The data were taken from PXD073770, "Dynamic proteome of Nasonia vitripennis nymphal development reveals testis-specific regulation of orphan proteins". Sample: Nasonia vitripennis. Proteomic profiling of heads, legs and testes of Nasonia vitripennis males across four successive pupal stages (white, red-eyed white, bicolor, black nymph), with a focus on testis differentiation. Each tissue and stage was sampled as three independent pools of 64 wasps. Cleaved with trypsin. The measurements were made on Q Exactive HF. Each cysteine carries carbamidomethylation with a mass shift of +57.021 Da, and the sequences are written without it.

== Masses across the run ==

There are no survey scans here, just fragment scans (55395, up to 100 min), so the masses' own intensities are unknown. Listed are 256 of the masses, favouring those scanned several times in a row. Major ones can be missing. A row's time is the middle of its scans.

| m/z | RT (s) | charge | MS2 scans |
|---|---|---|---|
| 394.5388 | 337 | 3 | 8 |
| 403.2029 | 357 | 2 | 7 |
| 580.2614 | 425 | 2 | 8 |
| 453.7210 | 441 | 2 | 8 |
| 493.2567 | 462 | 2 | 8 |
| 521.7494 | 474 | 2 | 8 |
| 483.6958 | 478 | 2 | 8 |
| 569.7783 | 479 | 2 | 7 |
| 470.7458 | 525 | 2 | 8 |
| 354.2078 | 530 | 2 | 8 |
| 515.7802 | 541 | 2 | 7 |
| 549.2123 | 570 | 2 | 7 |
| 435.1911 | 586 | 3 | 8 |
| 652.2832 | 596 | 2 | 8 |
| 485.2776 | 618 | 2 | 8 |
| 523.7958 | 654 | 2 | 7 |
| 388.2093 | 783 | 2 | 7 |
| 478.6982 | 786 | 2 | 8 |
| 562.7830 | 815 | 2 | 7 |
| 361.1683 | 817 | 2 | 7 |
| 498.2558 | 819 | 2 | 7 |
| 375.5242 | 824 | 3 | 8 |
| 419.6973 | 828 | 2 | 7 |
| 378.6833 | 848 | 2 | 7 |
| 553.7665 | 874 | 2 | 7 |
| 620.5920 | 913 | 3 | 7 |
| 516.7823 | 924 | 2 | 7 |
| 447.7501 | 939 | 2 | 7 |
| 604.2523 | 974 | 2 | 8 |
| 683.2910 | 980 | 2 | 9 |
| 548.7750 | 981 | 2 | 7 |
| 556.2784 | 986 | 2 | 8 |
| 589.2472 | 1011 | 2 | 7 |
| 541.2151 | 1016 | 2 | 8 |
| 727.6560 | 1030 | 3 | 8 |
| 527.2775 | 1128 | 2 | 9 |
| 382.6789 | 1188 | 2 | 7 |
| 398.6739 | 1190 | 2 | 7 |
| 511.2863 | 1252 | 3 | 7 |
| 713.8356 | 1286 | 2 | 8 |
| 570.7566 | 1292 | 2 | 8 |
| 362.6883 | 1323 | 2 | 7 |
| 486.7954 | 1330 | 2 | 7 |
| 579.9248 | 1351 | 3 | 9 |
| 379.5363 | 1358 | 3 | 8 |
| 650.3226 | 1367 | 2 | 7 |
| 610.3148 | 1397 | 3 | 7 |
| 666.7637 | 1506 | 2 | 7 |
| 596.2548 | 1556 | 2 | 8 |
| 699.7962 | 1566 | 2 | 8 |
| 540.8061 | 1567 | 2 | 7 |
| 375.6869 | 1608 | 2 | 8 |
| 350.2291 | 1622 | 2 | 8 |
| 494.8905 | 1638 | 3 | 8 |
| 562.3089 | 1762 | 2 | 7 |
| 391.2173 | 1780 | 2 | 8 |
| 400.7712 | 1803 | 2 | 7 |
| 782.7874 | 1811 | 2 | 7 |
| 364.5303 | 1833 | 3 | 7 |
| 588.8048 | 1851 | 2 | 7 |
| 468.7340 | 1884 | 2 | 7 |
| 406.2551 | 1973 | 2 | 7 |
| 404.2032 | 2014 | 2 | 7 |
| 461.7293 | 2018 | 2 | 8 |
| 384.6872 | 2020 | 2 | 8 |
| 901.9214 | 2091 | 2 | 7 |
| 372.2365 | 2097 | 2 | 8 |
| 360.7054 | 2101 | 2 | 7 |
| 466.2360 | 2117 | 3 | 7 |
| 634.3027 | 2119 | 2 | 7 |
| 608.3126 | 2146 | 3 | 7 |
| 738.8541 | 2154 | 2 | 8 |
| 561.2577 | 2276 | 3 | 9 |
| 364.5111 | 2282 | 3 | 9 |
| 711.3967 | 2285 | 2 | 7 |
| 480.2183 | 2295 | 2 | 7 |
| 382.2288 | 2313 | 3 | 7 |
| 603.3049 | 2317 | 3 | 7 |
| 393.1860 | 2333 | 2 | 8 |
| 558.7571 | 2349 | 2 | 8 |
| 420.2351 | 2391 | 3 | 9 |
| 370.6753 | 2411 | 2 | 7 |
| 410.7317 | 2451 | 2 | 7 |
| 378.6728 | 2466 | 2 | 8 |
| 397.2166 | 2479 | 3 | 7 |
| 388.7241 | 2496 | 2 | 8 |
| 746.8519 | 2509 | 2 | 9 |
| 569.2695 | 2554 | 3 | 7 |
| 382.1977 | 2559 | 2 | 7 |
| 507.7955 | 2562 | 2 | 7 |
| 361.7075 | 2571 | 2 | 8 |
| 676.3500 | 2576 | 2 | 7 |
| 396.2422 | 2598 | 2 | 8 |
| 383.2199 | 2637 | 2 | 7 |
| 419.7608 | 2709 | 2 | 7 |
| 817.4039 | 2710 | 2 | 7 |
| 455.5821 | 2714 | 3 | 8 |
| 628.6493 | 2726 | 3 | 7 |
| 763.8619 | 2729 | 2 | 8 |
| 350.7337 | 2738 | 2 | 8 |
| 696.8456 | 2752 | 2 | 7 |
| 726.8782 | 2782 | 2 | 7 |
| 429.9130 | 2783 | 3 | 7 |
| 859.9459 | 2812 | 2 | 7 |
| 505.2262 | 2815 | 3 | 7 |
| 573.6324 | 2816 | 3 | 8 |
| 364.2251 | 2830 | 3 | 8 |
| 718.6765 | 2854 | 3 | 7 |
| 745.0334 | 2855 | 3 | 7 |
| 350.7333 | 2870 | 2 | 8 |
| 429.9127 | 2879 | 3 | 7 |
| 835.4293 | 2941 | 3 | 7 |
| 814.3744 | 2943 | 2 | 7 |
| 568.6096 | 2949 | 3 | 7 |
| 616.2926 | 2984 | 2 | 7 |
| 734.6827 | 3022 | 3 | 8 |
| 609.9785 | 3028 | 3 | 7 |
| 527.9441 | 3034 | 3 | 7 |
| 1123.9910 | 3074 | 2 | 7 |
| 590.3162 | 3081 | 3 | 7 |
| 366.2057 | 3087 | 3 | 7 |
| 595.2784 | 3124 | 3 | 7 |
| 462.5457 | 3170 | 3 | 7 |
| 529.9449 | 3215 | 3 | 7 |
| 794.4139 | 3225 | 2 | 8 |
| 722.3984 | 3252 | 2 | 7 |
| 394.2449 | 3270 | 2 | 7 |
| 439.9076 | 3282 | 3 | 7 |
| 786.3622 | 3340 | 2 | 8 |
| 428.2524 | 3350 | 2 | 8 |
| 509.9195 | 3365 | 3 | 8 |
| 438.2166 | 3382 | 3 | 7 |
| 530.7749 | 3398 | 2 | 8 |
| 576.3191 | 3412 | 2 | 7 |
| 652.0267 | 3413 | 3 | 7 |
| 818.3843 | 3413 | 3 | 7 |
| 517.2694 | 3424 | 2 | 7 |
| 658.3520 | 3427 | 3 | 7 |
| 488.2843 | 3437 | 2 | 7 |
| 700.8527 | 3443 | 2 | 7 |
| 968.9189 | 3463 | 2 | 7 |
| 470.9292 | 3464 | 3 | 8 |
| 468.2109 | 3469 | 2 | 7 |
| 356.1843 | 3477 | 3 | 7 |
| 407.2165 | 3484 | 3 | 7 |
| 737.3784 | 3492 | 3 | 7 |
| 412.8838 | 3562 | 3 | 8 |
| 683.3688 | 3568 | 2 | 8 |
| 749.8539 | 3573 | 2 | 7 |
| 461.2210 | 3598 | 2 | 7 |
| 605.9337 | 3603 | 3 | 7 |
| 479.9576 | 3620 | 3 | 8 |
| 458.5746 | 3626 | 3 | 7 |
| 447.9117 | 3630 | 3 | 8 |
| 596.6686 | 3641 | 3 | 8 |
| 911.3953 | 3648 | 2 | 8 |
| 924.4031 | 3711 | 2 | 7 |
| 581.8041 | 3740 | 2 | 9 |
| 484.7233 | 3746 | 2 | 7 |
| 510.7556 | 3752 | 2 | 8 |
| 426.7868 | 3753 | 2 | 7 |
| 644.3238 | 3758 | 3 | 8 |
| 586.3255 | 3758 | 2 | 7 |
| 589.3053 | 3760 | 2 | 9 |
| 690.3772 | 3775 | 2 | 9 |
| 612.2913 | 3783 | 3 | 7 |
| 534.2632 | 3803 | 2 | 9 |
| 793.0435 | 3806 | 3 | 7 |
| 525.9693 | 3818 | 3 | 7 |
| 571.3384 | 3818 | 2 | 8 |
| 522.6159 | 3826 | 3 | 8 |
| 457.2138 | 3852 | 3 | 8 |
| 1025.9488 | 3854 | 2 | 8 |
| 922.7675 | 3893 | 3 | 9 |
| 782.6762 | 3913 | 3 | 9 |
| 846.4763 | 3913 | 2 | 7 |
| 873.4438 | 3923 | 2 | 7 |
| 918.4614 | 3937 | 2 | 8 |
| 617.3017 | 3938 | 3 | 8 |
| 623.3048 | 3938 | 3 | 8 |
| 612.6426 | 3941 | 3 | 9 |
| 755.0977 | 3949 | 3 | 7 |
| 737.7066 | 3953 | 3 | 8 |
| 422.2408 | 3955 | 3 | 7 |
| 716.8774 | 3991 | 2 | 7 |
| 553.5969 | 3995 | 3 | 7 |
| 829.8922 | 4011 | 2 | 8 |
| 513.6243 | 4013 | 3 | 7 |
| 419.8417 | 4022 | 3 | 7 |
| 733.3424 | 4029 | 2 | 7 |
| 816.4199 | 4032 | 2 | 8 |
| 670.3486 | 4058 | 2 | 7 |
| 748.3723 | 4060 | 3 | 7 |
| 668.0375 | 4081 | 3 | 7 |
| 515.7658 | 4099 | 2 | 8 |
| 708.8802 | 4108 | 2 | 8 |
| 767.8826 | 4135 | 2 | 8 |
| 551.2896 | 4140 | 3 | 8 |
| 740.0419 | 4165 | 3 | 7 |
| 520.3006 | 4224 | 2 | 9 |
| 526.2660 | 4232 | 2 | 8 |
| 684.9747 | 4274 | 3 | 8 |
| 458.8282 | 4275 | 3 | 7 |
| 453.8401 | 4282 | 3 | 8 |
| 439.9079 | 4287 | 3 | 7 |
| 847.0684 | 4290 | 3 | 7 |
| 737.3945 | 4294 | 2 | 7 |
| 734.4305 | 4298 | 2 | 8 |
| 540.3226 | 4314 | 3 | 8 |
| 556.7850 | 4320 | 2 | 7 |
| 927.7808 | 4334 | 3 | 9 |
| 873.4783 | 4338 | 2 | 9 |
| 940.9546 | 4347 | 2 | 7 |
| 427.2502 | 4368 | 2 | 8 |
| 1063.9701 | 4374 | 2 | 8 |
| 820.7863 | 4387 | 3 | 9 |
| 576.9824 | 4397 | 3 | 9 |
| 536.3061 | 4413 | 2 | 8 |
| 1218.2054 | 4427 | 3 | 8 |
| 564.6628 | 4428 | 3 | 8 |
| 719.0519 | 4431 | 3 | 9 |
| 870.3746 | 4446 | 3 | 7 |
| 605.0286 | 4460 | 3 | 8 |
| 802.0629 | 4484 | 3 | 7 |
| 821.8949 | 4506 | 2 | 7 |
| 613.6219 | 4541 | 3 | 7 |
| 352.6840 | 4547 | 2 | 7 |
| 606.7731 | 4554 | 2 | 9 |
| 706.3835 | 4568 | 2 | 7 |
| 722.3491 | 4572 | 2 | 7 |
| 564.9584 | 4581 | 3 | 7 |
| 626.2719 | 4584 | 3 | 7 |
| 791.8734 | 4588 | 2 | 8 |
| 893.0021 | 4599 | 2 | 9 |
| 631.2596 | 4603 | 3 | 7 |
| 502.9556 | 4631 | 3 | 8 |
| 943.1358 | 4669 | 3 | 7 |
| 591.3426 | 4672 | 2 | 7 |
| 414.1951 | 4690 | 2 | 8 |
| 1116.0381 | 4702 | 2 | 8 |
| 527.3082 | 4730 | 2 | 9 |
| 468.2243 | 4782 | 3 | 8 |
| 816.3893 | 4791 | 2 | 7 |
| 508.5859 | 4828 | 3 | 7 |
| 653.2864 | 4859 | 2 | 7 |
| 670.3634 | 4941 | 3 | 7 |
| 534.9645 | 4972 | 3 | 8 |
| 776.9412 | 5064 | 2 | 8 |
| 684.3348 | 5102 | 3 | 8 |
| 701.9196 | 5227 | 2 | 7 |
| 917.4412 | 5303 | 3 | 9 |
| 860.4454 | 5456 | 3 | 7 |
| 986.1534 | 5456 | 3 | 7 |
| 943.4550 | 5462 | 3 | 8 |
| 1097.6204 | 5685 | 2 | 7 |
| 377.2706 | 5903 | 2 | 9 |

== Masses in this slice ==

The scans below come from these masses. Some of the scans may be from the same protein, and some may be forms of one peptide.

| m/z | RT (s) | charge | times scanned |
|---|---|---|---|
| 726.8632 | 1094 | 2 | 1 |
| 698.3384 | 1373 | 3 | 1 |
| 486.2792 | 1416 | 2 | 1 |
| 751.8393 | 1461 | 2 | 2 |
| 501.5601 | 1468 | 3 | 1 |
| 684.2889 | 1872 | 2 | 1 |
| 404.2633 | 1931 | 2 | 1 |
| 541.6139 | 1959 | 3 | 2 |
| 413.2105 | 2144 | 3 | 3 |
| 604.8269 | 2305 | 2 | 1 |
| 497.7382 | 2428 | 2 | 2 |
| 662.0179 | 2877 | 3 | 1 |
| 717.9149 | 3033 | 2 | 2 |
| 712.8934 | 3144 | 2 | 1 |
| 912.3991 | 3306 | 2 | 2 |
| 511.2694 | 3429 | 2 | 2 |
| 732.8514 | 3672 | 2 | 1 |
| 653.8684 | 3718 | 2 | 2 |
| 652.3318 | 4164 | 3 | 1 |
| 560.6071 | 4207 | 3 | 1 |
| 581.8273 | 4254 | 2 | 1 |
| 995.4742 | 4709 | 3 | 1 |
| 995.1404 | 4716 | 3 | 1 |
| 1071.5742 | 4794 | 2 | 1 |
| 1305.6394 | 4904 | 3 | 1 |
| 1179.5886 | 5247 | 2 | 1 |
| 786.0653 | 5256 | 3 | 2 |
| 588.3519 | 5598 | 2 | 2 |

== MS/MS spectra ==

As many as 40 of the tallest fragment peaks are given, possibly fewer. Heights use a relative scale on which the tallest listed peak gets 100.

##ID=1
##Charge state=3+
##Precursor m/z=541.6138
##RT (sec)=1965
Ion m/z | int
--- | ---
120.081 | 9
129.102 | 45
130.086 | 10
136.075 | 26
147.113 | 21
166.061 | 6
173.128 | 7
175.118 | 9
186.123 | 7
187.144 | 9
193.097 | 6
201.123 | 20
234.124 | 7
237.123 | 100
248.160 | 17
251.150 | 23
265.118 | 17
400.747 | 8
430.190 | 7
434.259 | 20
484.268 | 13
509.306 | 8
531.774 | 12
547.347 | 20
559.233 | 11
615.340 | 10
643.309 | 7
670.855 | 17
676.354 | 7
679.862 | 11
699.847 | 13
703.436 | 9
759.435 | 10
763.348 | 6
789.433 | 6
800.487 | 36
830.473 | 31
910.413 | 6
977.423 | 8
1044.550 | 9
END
Top hit: TYEGKEDPGVISVTK (99%)
Peak assignments: 129.102 y1-H2O; 130.086 y1-NH3; 136.075 Imm-Y; 147.113 y1; 173.128 int. IS-CO; 186.123 int. GK; 201.123 int. IS; 237.123 a2; 248.160 y2; 265.118 b2; 400.747 y8++; 430.190 int. GKED; 434.259 y4; 547.347 y5; 615.340 y12++; 670.855 y13-H2O++; 679.862 y13++; 703.436 y7; 800.487 y8; 977.423 b9; 1044.550 y10

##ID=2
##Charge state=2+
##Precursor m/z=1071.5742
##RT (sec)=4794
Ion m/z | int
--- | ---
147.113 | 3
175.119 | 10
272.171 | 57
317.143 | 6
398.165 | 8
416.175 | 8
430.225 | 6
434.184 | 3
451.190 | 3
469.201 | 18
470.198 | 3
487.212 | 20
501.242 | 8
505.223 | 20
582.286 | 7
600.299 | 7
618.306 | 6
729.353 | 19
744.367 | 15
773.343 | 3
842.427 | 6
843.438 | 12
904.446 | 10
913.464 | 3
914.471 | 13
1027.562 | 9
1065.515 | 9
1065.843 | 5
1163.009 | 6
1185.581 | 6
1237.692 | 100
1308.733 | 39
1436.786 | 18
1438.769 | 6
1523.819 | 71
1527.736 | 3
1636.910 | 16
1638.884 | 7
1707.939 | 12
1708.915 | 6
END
Top hit: STSSAAISQAPILAVSGVYYR at M+1 (99%)
Peak assignments: 175.119 y1; 317.143 int. SSAA; 416.175 b5-H2O; 434.184 b5; 487.212 b6-H2O; 501.242 y3; 505.223 b6; 600.299 b7-H2O; 618.306 b7; 744.367 y6; 843.438 y7; 904.446 b10; 914.471 y8; 1027.562 y9; 1237.692 y11; 1308.733 y12; 1436.786 y13; 1523.819 y14; 1636.910 y15; 1707.939 y16

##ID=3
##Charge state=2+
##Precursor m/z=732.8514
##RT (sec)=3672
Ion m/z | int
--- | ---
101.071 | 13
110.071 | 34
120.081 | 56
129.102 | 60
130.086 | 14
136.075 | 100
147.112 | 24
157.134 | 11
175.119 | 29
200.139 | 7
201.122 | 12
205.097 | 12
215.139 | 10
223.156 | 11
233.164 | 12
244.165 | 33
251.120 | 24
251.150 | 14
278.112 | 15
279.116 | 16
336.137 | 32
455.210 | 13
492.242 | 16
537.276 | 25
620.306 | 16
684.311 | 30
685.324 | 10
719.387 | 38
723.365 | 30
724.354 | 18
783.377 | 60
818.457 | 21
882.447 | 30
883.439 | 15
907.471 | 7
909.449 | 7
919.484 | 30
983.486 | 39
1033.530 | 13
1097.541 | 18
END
Top hit: FGYNTVVM(ox)GASFR (99%)
Peak assignments: 120.081 Imm-F; 136.075 Imm-Y; 175.119 y1; 201.122 int. TV; 205.097 b2; 278.112 int. YN; 537.276 y5; 684.311 y6; 783.377 y7; 882.447 y8; 983.486 y9; 1097.541 y10

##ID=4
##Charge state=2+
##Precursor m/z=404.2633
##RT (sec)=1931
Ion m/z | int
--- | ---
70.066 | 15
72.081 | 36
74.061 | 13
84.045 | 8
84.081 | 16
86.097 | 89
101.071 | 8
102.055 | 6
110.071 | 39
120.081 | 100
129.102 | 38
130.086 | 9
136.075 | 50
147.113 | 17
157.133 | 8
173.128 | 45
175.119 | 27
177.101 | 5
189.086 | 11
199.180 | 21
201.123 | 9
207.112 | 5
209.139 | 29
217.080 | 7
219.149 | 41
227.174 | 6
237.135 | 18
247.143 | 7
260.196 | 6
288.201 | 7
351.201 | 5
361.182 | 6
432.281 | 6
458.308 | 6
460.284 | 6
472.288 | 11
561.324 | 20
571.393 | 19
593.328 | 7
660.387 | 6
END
Top hit: HVIGILR (60%); alternatively HVIIGIR (25%); alternatively HVVLALR (10%)
The evidence is split between these peptides.
Peak assignments (first sequence): 72.081 Imm-V; 86.097 Imm-L/I; 110.071 Imm-H; 175.119 y1; 209.139 a2; 237.135 b2; 288.201 y2; 458.308 y4; 571.393 y5

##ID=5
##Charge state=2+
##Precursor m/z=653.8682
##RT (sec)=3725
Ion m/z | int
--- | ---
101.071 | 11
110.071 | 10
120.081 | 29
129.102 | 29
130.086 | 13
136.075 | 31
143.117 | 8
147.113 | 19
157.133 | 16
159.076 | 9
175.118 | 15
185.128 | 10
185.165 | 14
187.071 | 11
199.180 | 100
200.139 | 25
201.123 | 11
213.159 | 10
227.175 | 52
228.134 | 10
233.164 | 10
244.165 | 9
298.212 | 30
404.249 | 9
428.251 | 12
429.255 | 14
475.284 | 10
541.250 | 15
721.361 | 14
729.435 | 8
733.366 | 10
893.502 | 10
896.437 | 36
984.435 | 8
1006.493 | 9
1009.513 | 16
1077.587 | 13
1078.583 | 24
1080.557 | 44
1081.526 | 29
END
Top hit: LIAIYEEAGISK (99%)
Peak assignments: 129.102 y1-H2O; 130.086 y1-NH3; 136.075 Imm-Y; 147.113 y1; 157.133 int. IA-CO; 185.128 int. IA; 199.180 a2; 201.123 int. IS; 227.175 b2; 298.212 b3; 404.249 y4; 475.284 y5; 733.366 y7; 896.437 y8; 1009.513 y9; 1080.557 y10

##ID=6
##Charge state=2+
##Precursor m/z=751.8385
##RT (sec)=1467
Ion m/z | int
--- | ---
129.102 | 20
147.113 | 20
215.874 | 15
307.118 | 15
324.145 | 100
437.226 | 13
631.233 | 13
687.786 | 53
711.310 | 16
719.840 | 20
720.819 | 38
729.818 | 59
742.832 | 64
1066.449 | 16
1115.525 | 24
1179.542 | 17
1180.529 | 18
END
Top hit: WHLNENQM(ox)ATDK (90%)
Peak assignments: 129.102 y1-H2O; 147.113 y1; 324.145 b2; 437.226 b3; 719.840 prec-CH4SO++; 742.832 prec-H2O++; 1066.449 y9; 1115.525 y10-CH4SO; 1179.542 y10

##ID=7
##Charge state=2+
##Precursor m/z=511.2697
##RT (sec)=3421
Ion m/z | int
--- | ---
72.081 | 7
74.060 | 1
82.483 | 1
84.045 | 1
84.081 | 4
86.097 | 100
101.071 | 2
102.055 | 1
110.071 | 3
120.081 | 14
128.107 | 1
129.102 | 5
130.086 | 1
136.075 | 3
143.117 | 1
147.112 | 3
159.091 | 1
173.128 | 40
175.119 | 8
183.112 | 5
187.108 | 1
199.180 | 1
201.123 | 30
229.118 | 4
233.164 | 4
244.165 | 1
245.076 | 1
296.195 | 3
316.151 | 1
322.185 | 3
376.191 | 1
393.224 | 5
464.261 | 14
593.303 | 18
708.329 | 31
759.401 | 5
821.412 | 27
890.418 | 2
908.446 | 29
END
Top hit: ISLDEAAFR (99%)
Peak assignments: 84.045 Imm-E-H2O; 86.097 Imm-L/I; 102.055 Imm-E; 120.081 Imm-F; 173.128 a2; 175.119 y1; 183.112 b2-H2O; 201.123 b2; 229.118 int. LD; 245.076 int. DE; 296.195 b3-H2O; 316.151 int. SLD; 322.185 y2; 393.224 y3; 464.261 y4; 593.303 y5; 708.329 y6; 821.412 y7; 908.446 y8

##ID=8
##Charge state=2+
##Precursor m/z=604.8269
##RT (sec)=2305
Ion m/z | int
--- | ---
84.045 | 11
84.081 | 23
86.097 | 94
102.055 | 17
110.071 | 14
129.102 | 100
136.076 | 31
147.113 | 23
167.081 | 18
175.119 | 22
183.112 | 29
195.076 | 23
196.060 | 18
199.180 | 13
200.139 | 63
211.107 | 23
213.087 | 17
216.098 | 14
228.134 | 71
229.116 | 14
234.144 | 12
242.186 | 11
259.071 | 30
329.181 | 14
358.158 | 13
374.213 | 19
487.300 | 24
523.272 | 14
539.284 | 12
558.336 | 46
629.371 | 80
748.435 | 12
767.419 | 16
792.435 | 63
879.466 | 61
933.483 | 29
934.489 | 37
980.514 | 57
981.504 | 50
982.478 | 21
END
Top hit: LNTSYAAIQAR at M+1 (99%)
Peak assignments: 84.045 Imm-Q-NH3; 86.097 Imm-L/I; 136.076 Imm-Y; 175.119 y1; 200.139 a2; 211.107 b2-NH3; 216.098 int. NT; 228.134 b2; 329.181 b3; 374.213 y3; 487.300 y4; 558.336 y5; 629.371 y6; 792.435 y7; 879.466 y8; 980.514 y9

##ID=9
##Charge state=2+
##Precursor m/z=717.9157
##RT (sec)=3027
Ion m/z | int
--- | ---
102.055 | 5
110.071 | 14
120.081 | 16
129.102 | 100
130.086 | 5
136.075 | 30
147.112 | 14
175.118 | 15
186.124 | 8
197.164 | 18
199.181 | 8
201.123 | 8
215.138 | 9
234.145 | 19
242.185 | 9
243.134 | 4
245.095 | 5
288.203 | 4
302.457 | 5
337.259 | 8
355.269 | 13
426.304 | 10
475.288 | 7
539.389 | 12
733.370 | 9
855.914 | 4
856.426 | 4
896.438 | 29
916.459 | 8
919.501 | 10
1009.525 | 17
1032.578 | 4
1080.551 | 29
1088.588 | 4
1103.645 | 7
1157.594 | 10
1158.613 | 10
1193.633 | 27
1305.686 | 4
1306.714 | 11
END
Relative to scan 5, the neutral mass is about 128.10 Da heavier. The peaks in common include scan 5's y1, y5, y7, y8, y9 and y10. Moved by the same mass: scan 5's b2 to 355.269 (b3 here), b3 to 426.304 (b4 here).
Top hit: KLIAIYEEAGISK (99%)
Peak assignments: 102.055 Imm-E; 129.102 y1-H2O; 130.086 y1-NH3; 136.075 Imm-Y; 147.112 y1; 201.123 int. IS; 234.145 y2; 242.185 b2; 337.259 b3-H2O; 355.269 b3; 426.304 b4; 475.288 y5; 539.389 b5; 733.370 y7; 896.438 y8; 1009.525 y9; 1080.551 y10; 1088.588 b10; 1193.633 y11; 1306.714 y12

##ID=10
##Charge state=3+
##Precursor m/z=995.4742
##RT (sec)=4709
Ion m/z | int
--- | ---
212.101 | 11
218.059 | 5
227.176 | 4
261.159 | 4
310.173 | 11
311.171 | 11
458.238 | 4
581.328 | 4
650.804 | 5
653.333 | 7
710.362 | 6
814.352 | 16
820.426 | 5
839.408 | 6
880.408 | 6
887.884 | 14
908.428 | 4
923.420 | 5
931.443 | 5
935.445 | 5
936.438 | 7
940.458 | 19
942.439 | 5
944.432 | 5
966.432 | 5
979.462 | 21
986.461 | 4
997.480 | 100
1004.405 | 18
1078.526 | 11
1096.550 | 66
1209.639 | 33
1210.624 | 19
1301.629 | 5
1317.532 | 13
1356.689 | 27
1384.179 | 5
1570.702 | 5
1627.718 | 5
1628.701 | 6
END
Top hit: GCGTCIAFHPSEPNVFLVGTEEGTIYK at M+1 (90%)
Peak assignments: 212.101 int. PN; 218.059 b2; 261.159 int. FL; 310.173 y2; 311.171 int. PNV; 458.238 int. PNVF; 581.328 y5; 710.362 y6; 814.352 b15++; 839.408 y7; 887.884 b16++; 940.458 y8; 944.432 b17++; 979.462 y9-H2O; 997.480 y9; 1004.405 b9; 1078.526 y10-H2O; 1096.550 y10; 1209.639 y11; 1317.532 b12; 1356.689 y12

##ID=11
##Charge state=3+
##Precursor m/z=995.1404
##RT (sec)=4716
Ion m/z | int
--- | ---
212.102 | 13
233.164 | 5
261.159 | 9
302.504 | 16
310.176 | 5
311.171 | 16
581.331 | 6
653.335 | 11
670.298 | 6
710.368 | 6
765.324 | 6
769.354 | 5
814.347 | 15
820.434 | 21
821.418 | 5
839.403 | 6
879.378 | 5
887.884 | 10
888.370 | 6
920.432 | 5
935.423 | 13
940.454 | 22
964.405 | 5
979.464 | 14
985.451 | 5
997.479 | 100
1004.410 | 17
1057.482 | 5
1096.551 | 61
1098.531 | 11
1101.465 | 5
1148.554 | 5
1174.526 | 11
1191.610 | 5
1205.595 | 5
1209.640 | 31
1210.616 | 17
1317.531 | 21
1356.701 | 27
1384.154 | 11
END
Top hit: GCGTCIAFHPSEPNVFLVGTEEGTIYK (90%)
Peak assignments: 212.102 int. PN; 233.164 int. FL-CO; 261.159 int. FL; 310.176 y2; 311.171 int. PNV; 581.331 y5; 710.368 y6; 814.347 b15++; 821.418 y7-H2O; 839.403 y7; 879.378 b16-NH3++; 887.884 b16++; 935.423 b17-H2O++; 940.454 y8; 979.464 y9-H2O; 985.451 b18-NH3++; 997.479 y9; 1004.410 b9; 1096.551 y10; 1101.465 b10; 1191.610 y11-H2O; 1209.640 y11; 1317.531 b12; 1356.701 y12

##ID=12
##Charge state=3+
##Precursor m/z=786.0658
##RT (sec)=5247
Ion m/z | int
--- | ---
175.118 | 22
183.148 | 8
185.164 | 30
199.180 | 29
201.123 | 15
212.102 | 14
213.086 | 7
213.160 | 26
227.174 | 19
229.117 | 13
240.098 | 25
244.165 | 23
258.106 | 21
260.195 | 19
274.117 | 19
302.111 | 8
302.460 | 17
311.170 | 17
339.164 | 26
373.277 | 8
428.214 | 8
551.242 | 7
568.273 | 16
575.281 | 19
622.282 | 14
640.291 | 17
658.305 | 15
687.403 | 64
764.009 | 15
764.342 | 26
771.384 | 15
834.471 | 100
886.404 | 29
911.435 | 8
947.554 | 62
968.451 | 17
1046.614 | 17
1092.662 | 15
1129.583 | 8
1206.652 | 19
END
Top hit: EQVETALDYTCVLFGQEILK (99%)
Peak assignments: 185.164 int. VL-CO; 199.180 int. IL-CO; 201.123 int. VE-CO; 213.160 int. VL; 227.174 int. IL; 229.117 int. VE; 240.098 b2-H2O; 258.106 b2; 260.195 y2; 339.164 b3-H2O; 373.277 y3; 428.214 int. GQEI; 640.291 b6-H2O; 658.305 b6; 687.403 y6; 771.384 b7; 834.471 y7; 886.404 b8; 947.554 y8; 1046.614 y9; 1206.652 y10

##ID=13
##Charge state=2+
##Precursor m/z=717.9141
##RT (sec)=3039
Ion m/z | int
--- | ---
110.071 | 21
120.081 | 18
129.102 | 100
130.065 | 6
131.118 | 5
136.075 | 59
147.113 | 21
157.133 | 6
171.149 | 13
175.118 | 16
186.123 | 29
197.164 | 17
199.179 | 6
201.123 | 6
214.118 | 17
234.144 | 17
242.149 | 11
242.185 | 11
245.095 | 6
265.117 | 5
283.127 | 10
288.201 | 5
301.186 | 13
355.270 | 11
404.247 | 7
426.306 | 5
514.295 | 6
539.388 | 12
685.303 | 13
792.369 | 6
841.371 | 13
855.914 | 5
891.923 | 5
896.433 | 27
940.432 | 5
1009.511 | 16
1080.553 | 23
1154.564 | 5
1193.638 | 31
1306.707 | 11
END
Same precursor as scan 9 and at about the same time. Shared peaks include scan 9's b5, y1, y2, y8, y9, y10, y11 and y12.
Top hit: KLIAIYEEAGISK (99%)
Peak assignments: 129.102 y1-H2O; 136.075 Imm-Y; 147.113 y1; 201.123 int. IS; 234.144 y2; 242.149 int. AGI; 242.185 b2; 355.270 b3; 404.247 y4; 426.306 b4; 539.388 b5; 896.433 y8; 1009.511 y9; 1080.553 y10; 1193.638 y11; 1306.707 y12

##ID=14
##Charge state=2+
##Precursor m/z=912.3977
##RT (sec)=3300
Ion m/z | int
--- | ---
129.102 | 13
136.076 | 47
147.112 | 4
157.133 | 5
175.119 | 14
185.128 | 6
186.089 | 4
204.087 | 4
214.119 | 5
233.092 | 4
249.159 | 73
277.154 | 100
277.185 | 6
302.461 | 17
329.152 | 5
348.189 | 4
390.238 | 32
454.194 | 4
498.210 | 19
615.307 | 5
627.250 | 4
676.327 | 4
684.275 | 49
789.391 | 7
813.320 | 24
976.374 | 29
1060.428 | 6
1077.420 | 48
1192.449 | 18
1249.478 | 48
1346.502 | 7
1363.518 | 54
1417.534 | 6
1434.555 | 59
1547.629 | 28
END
Top hit: YLLANGDTYEGEYCR (99%)
Peak assignments: 136.076 Imm-Y; 157.133 int. LA-CO; 175.119 y1; 185.128 int. LA; 186.089 int. AN; 249.159 a2; 277.154 b2; 390.238 b3; 498.210 y3; 615.307 b6-NH3; 627.250 y4; 684.275 y5; 813.320 y6; 976.374 y7; 1077.420 y8; 1192.449 y9; 1249.478 y10; 1346.502 y11-NH3; 1363.518 y11; 1417.534 y12-NH3; 1434.555 y12; 1547.629 y13

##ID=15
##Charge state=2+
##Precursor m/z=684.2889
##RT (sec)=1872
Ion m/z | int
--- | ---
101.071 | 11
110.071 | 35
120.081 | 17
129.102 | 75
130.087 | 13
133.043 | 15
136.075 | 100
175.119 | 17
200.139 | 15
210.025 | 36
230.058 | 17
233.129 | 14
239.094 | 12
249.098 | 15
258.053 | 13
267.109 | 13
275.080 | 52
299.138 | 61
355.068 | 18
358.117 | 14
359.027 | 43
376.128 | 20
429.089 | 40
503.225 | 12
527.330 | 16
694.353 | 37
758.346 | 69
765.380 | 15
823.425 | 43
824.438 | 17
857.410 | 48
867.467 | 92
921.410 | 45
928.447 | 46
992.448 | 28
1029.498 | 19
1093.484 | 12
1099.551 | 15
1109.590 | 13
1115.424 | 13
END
Top hit: CNTAYSSVYM(ox)R (99%)
Peak assignments: 133.043 a1; 136.075 Imm-Y; 175.119 y1; 258.053 b2-NH3; 275.080 b2; 358.117 b3-H2O; 376.128 b3; 694.353 y6-CH4SO; 758.346 y6; 857.410 y7-CH4SO; 921.410 y7; 928.447 y8-CH4SO; 992.448 y8; 1029.498 y9-CH4SO; 1093.484 y9

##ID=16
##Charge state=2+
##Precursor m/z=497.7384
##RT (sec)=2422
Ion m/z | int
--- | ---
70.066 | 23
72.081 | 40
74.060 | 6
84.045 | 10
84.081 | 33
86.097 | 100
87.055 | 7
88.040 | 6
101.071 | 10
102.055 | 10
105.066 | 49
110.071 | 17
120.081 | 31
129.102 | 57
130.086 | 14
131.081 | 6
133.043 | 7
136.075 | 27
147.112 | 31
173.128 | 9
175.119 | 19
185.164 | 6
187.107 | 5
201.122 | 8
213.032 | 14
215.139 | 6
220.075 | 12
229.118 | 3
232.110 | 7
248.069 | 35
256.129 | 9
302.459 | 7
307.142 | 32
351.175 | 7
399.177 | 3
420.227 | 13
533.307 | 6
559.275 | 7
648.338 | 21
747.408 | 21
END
Top hit: SCVDILCK (99%)
Peak assignments: 72.081 Imm-V; 84.081 Imm-K-NH3; 86.097 Imm-L/I; 88.040 Imm-D; 129.102 y1-H2O; 130.086 y1-NH3; 133.043 Imm-C(cam); 147.112 y1; 201.122 int. DI-CO; 220.075 a2; 229.118 int. DI; 248.069 b2; 307.142 y2; 420.227 y3; 533.307 y4; 648.338 y5; 747.408 y6

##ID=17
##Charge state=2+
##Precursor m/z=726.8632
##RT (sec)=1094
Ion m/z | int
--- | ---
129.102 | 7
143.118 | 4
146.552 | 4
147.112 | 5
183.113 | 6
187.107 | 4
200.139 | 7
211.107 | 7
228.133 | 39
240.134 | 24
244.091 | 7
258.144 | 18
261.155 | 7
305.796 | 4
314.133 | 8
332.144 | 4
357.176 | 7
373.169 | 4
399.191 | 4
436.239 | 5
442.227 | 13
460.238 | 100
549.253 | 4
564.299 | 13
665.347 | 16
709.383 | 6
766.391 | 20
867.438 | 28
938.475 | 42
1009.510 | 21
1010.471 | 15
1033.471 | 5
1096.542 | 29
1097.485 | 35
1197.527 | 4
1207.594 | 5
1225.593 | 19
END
Top hit: LNESAATTTGATTSK (99%)
Peak assignments: 129.102 y1-H2O; 147.112 y1; 200.139 a2; 211.107 b2-NH3; 228.133 b2; 244.091 int. NE; 357.176 b3; 436.239 y4; 564.299 y6; 665.347 y7; 766.391 y8; 867.438 y9; 938.475 y10; 1009.510 y11; 1096.542 y12; 1225.593 y13

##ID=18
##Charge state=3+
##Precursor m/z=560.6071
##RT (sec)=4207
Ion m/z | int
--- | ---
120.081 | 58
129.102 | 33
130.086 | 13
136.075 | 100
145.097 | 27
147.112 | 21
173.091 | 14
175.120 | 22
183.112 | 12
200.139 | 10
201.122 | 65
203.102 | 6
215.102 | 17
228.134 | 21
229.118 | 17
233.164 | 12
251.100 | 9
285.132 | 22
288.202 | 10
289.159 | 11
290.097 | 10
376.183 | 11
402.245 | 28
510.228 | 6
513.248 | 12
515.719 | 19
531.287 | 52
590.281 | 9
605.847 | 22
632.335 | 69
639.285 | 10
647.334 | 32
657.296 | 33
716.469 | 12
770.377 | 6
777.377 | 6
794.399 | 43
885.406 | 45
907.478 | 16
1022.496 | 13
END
Top hit: DIFHSGLDYTENIR (99%)
Peak assignments: 120.081 Imm-F; 136.075 Imm-Y; 175.120 y1; 200.139 int. NI-CO; 201.122 a2; 228.134 int. NI; 229.118 b2; 285.132 int. FH; 288.202 y2; 376.183 b3; 402.245 y3; 513.248 b4; 531.287 y4; 632.335 y5; 639.285 b6-H2O; 657.296 b6; 770.377 b7; 777.377 y6-H2O; 885.406 b8

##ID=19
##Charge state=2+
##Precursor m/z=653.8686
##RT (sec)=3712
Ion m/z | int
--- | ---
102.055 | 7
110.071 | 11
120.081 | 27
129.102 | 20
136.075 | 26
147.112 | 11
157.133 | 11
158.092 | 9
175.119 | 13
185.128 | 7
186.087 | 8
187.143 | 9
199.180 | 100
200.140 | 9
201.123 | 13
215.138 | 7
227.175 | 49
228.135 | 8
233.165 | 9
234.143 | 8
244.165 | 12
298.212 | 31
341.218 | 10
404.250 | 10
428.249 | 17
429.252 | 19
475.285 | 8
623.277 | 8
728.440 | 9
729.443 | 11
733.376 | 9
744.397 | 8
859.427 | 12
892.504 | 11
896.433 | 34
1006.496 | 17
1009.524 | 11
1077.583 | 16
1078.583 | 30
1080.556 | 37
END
Same precursor as scan 5 and at about the same time. The peaks in common include that scan's b3, y1, y4, y5, y7, y8, y9 and y10.
Top hit: LIAIYEEAGISK (99%)
Peak assignments: 102.055 Imm-E; 129.102 y1-H2O; 136.075 Imm-Y; 147.112 y1; 157.133 int. IA-CO; 185.128 int. IA; 199.180 a2; 201.123 int. IS; 227.175 b2; 234.143 y2; 298.212 b3; 404.250 y4; 475.285 y5; 733.376 y7; 896.433 y8; 1009.524 y9; 1080.556 y10

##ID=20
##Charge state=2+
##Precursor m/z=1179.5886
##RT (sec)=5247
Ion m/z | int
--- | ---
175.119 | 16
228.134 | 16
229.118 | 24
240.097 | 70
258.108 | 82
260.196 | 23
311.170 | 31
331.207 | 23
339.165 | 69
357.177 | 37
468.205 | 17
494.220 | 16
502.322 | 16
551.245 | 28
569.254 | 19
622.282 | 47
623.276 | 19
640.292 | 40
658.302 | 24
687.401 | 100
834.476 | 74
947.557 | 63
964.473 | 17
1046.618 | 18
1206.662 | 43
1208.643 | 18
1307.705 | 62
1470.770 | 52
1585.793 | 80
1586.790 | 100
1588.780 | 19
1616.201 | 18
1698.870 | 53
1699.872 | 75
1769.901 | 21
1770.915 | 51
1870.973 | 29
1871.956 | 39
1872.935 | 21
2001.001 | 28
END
Top hit: EQVETALDYTCVLFGQEILK at M+2 (99%)
Peak assignments: 228.134 int. QV; 229.118 int. VE; 240.097 b2-H2O; 258.108 b2; 260.196 y2; 339.165 b3-H2O; 357.177 b3; 468.205 b4-H2O; 502.322 y4; 569.254 b5-H2O; 640.292 b6-H2O; 658.302 b6; 687.401 y6; 834.476 y7; 947.557 y8; 1046.618 y9; 1206.662 y10; 1307.705 y11; 1470.770 y12; 1585.793 y13; 1586.790 y13 isotope; 1698.870 y14; 1699.872 y14 isotope; 1769.901 y15; 1770.915 y15 isotope; 1870.973 y16

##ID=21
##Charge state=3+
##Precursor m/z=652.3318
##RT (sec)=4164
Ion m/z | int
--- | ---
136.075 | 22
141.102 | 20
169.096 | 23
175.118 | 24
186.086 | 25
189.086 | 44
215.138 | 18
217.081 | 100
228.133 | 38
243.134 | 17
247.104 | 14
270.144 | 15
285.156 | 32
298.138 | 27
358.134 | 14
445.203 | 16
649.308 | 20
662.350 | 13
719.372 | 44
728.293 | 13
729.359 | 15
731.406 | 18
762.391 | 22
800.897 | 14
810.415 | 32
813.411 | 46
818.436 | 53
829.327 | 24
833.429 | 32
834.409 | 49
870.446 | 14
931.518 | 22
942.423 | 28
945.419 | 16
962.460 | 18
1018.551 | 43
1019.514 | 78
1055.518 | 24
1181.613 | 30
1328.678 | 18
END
Top hit: SELPAEFYSLSAEDIKR (99%)
Peak assignments: 136.075 Imm-Y; 175.118 y1; 189.086 a2; 217.081 b2; 298.138 int. PAE; 729.359 y12++; 731.406 y6; 813.411 y14++; 818.436 y7; 931.518 y8; 1018.551 y9; 1181.613 y10; 1328.678 y11

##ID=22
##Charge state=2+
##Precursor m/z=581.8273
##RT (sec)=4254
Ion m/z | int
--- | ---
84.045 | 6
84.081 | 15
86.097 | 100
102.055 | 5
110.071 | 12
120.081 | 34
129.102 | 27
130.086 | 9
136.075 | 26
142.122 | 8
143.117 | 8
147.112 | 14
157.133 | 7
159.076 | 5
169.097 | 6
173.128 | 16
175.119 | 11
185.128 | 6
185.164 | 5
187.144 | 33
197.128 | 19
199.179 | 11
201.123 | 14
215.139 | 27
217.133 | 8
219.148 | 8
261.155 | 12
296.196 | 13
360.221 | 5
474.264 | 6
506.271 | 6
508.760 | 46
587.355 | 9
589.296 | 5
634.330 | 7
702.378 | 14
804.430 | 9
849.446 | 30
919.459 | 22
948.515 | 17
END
Top hit: LTVFDLNVNK (99%)
Peak assignments: 84.081 Imm-K-NH3; 86.097 Imm-L/I; 120.081 Imm-F; 129.102 y1-H2O; 130.086 y1-NH3; 147.112 y1; 173.128 int. TV-CO; 187.144 a2; 197.128 b2-H2O; 201.123 int. TV; 215.139 b2; 261.155 y2; 296.196 b3-H2O; 360.221 y3; 474.264 y4; 587.355 y5; 702.378 y6; 849.446 y7; 948.515 y8

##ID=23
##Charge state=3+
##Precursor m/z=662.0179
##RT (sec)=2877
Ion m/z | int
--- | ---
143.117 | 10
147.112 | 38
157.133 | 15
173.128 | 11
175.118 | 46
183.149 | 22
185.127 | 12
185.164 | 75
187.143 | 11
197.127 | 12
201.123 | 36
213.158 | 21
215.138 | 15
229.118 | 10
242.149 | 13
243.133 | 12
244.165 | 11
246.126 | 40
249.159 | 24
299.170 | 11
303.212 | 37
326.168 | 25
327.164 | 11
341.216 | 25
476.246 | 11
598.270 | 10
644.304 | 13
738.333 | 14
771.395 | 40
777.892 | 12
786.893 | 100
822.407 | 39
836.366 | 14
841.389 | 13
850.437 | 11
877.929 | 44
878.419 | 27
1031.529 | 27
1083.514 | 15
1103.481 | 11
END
Top hit: LVQAPLDSEGESVIQDKR (90%)
Peak assignments: 175.118 y1; 185.164 a2; 201.123 int. LD-CO; 213.158 b2; 229.118 int. LD; 242.149 int. IQ; 299.170 int. VQA; 303.212 y2; 326.168 int. PLD; 341.216 b3; 777.892 y14-H2O++; 786.893 y14++; 822.407 y15++; 877.929 y16-NH3++; 1031.529 y9

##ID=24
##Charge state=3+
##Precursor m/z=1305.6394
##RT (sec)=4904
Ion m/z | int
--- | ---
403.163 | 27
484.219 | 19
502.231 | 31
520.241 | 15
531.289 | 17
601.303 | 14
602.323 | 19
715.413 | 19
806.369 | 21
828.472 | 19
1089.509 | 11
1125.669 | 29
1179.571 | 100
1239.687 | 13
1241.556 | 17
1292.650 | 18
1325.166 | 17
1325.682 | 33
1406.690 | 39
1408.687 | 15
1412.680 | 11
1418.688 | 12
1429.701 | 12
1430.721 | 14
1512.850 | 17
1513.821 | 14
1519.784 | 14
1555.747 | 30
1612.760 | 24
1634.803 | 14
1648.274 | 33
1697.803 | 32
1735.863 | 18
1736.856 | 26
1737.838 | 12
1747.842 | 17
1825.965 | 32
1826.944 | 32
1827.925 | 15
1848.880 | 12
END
Top hit: AM(ox)TTVVADTGDFEAMEQFKPTDATTNPSLILAAANQK at M+1 (90%)
Peak assignments: 403.163 b4-H2O; 502.231 b5-H2O; 520.241 b5; 531.289 y5; 601.303 b6-H2O; 602.323 y6; 715.413 y7; 1125.669 y11; 1239.687 y12; 1418.688 y26++; 1512.850 y15; 1612.760 y30++; 1648.274 y31++; 1697.803 y32++; 1825.965 y18

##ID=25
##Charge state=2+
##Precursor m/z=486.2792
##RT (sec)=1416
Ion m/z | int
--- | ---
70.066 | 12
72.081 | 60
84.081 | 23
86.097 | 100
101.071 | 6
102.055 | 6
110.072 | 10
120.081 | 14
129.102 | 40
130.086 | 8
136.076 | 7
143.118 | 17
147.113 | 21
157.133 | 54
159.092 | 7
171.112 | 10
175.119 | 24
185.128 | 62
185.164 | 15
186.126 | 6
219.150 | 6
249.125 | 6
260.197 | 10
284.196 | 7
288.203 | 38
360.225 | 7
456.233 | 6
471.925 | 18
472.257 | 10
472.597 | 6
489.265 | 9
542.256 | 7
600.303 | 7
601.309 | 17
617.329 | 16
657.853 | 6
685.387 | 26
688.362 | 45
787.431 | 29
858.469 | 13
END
Top hit: LAVAQENVK (99%)
Peak assignments: 72.081 Imm-V; 84.081 Imm-K-NH3; 86.097 Imm-L/I; 101.071 Imm-Q; 102.055 Imm-E; 129.102 y1-H2O; 130.086 y1-NH3; 143.118 int. AV-CO; 147.113 y1; 157.133 a2; 171.112 int. AV; 185.128 b2; 284.196 b3; 360.225 y3; 489.265 y4; 600.303 y5-NH3; 617.329 y5; 688.362 y6; 787.431 y7; 858.469 y8

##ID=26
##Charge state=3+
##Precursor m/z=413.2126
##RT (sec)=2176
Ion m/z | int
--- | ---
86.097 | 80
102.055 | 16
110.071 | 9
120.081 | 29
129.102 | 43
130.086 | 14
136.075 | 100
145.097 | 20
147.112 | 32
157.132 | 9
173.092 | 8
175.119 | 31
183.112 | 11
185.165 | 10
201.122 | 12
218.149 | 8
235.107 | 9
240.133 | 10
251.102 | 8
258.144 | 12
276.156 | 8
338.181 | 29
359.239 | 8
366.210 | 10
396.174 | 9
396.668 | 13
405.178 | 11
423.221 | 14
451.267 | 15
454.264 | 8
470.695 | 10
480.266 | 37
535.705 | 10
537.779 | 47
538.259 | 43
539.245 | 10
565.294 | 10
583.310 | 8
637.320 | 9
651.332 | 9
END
Top hit: EKLTEVDFEK (90%)
Peak assignments: 86.097 Imm-L/I; 102.055 a1; 120.081 Imm-F; 129.102 y1-H2O; 130.086 y1-NH3; 147.112 y1; 240.133 b2-H2O; 258.144 b2; 276.156 y2; 423.221 y3; 454.264 b4-H2O; 538.259 y4; 583.310 b5-H2O; 637.320 y5

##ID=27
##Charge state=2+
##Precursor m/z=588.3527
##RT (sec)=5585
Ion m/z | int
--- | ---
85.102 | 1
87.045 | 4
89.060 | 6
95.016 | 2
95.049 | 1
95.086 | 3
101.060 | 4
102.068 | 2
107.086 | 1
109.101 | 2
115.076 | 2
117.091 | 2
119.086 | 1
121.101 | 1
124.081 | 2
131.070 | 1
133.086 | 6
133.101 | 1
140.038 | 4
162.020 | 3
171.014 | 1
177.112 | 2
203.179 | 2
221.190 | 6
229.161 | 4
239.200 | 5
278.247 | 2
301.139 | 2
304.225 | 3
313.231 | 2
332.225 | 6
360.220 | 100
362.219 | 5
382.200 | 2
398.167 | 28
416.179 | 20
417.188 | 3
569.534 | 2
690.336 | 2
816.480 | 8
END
Top hit: no confident match

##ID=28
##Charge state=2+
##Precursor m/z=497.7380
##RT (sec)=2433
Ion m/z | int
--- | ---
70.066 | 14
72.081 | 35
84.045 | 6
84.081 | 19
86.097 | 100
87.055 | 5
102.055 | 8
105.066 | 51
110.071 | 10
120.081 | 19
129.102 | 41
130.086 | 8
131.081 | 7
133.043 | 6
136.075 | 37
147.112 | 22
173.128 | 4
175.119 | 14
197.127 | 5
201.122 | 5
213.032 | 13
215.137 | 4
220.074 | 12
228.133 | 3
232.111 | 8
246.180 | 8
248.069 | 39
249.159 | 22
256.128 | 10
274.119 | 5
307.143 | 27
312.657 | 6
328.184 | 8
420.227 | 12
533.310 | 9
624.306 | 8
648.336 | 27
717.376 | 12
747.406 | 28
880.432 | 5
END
Same precursor as scan 16 and at about the same time. The peaks in common include that scan's b2, y1, y2, y3, y4, y5 and y6.
Top hit: SCVDILCK (99%)
Peak assignments: 72.081 Imm-V; 84.081 Imm-K-NH3; 86.097 Imm-L/I; 129.102 y1-H2O; 130.086 y1-NH3; 133.043 Imm-C(cam); 147.112 y1; 220.074 a2; 248.069 b2; 274.119 int. LC; 307.143 y2; 328.184 int. VDI; 420.227 y3; 533.310 y4; 648.336 y5; 747.406 y6

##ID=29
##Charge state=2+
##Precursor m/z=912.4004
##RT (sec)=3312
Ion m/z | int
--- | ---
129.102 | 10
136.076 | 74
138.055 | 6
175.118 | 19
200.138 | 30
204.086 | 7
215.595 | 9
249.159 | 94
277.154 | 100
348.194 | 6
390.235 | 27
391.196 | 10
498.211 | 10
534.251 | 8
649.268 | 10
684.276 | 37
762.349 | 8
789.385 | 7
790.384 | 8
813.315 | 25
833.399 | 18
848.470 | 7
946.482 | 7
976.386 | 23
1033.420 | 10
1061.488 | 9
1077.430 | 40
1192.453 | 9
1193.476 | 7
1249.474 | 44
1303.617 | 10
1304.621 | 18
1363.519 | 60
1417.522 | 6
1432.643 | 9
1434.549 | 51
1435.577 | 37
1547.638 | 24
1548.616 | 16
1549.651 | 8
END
Same precursor as scan 14 and at about the same time. Recurring here: scan 14's y6, y7, y8, y9, y10, y11, y12 and y13.
Top hit: YLLANGDTYEGEYCR (99%)
Peak assignments: 136.076 Imm-Y; 175.118 y1; 249.159 a2; 277.154 b2; 390.235 b3; 498.211 y3; 684.276 y5; 813.315 y6; 976.386 y7; 1077.430 y8; 1192.453 y9; 1249.474 y10; 1363.519 y11; 1417.522 y12-NH3; 1434.549 y12; 1547.638 y13
Likely interfering peptide: NLYENQDLAIDEETR [z=2] - 391.196 b3; 534.251 y4; 833.399 y7; 946.482 y8; 1061.488 b9; 1432.643 y12

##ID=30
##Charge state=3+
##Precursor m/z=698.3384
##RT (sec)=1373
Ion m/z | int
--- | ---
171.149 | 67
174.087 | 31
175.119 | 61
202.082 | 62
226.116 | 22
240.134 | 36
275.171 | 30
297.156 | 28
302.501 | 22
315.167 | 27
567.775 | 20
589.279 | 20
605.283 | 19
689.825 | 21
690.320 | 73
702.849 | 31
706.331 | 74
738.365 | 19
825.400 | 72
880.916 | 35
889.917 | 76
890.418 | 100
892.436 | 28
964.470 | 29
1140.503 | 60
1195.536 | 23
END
Top hit: NSIESSAPSKEASVTSQDGAK (90%)
Peak assignments: 174.087 a2; 202.082 b2; 275.171 y3; 297.156 b3-H2O; 315.167 b3; 605.283 y6; 702.849 y14++; 706.331 y7; 738.365 y15++; 825.400 y17++; 880.916 y18-H2O++; 889.917 y18++; 890.418 y18++ isotope; 892.436 y9

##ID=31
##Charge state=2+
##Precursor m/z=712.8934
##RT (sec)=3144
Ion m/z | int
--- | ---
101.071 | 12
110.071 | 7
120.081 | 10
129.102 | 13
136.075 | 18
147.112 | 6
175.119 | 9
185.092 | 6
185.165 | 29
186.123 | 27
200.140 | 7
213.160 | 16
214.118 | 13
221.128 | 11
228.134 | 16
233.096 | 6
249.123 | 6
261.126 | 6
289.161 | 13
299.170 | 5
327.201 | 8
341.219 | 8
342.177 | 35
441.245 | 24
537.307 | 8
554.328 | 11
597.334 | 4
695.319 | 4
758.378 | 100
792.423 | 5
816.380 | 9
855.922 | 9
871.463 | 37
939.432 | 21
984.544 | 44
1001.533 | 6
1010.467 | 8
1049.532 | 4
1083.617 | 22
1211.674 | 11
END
Top hit: NVQVLLPSQAAER (99%)
Peak assignments: 101.071 Imm-Q; 175.119 y1; 185.092 int. PS; 185.165 int. VL-CO; 186.123 a2; 200.140 int. VQ-CO; 213.160 int. VL; 214.118 b2; 228.134 int. VQ; 327.201 int. VQV; 341.219 int. QVL; 342.177 b3; 441.245 b4; 537.307 b5-NH3; 554.328 b5; 597.334 y11-H2O++; 758.378 y7; 871.463 y8; 984.544 y9; 1083.617 y10; 1211.674 y11

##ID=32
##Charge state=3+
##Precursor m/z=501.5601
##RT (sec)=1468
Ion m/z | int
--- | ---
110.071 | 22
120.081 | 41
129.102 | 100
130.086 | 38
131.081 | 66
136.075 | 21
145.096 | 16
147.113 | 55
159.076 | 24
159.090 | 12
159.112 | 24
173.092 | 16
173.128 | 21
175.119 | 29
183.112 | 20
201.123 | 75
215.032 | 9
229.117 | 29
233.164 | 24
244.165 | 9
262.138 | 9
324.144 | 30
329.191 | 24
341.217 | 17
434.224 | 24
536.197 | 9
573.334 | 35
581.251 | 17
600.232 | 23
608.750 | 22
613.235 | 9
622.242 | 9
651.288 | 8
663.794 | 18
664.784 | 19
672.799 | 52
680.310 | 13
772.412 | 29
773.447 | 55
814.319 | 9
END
Top hit: WHLNENQM(ox)ATDK (99%)
Peak assignments: 110.071 Imm-H; 129.102 y1-H2O; 130.086 y1-NH3; 147.113 y1; 159.090 Imm-W; 173.092 y3-H2O++; 262.138 y2; 324.144 b2; 434.224 y4; 581.251 y5; 680.310 b5

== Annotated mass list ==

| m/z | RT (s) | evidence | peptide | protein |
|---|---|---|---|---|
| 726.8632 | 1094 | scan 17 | LNESAATTTGATTSK | UBX domain-containing protein (A0A7M7GBS0) |
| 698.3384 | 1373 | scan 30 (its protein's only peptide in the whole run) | NSIESSAPSKEASVTSQDGAK | Dynactin subunit 2 (A0A7M7PW04) (rests on one peptide) |
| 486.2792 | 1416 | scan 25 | LAVAQENVK | UBX domain-containing protein (A0A7M7GBS0) |
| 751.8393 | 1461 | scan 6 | WHLNENQM(ox)ATDK | Transaldolase (A0A7M7H4K4) |
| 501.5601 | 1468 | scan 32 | WHLNENQM(ox)ATDK | Transaldolase (A0A7M7H4K4) |
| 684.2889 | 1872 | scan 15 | CNTAYSSVYM(ox)R | Dynein intermediate chain 2, ciliary (A0A7M7IZZ5) |
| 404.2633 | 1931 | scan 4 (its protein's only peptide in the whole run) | HVIGILR (uncertain) | Small nuclear ribonucleoprotein G (A0A7M7G2A6), if the peptide is right (rests on one peptide) |
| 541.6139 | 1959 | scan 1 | TYEGKEDPGVISVTK | Transaldolase (A0A7M7H4K4) |
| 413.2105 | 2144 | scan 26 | EKLTEVDFEK | UBX domain-containing protein (A0A7M7GBS0) |
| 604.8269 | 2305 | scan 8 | LNTSYAAIQAR at M+1 | UBX domain-containing protein (A0A7M7GBS0) |
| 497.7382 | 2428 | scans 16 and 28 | SCVDILCK | UBX domain-containing protein (A0A7M7GBS0) |
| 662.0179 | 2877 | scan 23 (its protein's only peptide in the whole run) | LVQAPLDSEGESVIQDKR | Kinesin-like protein (A0A7M7G315) (rests on one peptide) |
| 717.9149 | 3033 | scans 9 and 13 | KLIAIYEEAGISK | Transaldolase (A0A7M7H4K4) |
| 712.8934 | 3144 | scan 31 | NVQVLLPSQAAER | UBX domain-containing protein (A0A7M7GBS0) |
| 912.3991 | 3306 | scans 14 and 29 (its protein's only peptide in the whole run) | YLLANGDTYEGEYCR | Radial spoke head 1 homolog (A0A7M7G3Y4) (rests on one peptide) |
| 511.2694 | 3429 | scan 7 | ISLDEAAFR | Transaldolase (A0A7M7H4K4) |
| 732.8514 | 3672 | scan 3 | FGYNTVVM(ox)GASFR | Transaldolase (A0A7M7H4K4) |
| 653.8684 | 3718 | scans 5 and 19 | LIAIYEEAGISK | Transaldolase (A0A7M7H4K4) |
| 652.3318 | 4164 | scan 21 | SELPAEFYSLSAEDIKR | UBX domain-containing protein (A0A7M7GBS0) |
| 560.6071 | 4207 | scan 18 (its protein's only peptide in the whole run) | DIFHSGLDYTENIR | EF-hand domain-containing protein (A0A7M7IXC3) (rests on one peptide) |
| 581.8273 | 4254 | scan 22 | LTVFDLNVNK | Dynein intermediate chain 2, ciliary (A0A7M7IZZ5) |
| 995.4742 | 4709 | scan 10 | GCGTCIAFHPSEPNVFLVGTEEGTIYK at M+1 | Dynein intermediate chain 2, ciliary (A0A7M7IZZ5) |
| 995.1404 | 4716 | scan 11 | GCGTCIAFHPSEPNVFLVGTEEGTIYK | Dynein intermediate chain 2, ciliary (A0A7M7IZZ5) |
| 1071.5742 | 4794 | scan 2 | STSSAAISQAPILAVSGVYYR at M+1 | UBX domain-containing protein (A0A7M7GBS0) |
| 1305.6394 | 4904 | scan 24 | AM(ox)TTVVADTGDFEAMEQFKPTDATTNPSLILAAANQK at M+1 | Transaldolase (A0A7M7H4K4) |
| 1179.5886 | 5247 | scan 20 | EQVETALDYTCVLFGQEILK at M+2 | Transaldolase (A0A7M7H4K4) |
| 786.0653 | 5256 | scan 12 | EQVETALDYTCVLFGQEILK | Transaldolase (A0A7M7H4K4) |
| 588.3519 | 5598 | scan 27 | unknown | - |

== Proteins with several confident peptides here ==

- Scans 1, 3, 5, 6, 7, 9, 12, 13, 19, 20, 24 and 32: 8 peptides of Transaldolase (100115508, A0A7M7H4K4). These scans cover residues 20-56, 78-97, 124-136, 205-219, 227-239 and 315-335 of its 360 residues.
- Scans 2, 8, 16, 17, 21, 25, 26, 28 and 31: 8 peptides of UBX domain-containing protein (100118419, A0A7M7GBS0). These scans cover residues 27-41, 77-87, 97-126, 177-184, 274-303 and 386-395 of its 437 residues.
- Scans 10, 11, 15 and 22: 3 peptides of Dynein intermediate chain 2, ciliary (A0A7M7IZZ5). These scans cover residues 505-542 and 616-625 of its 718 residues.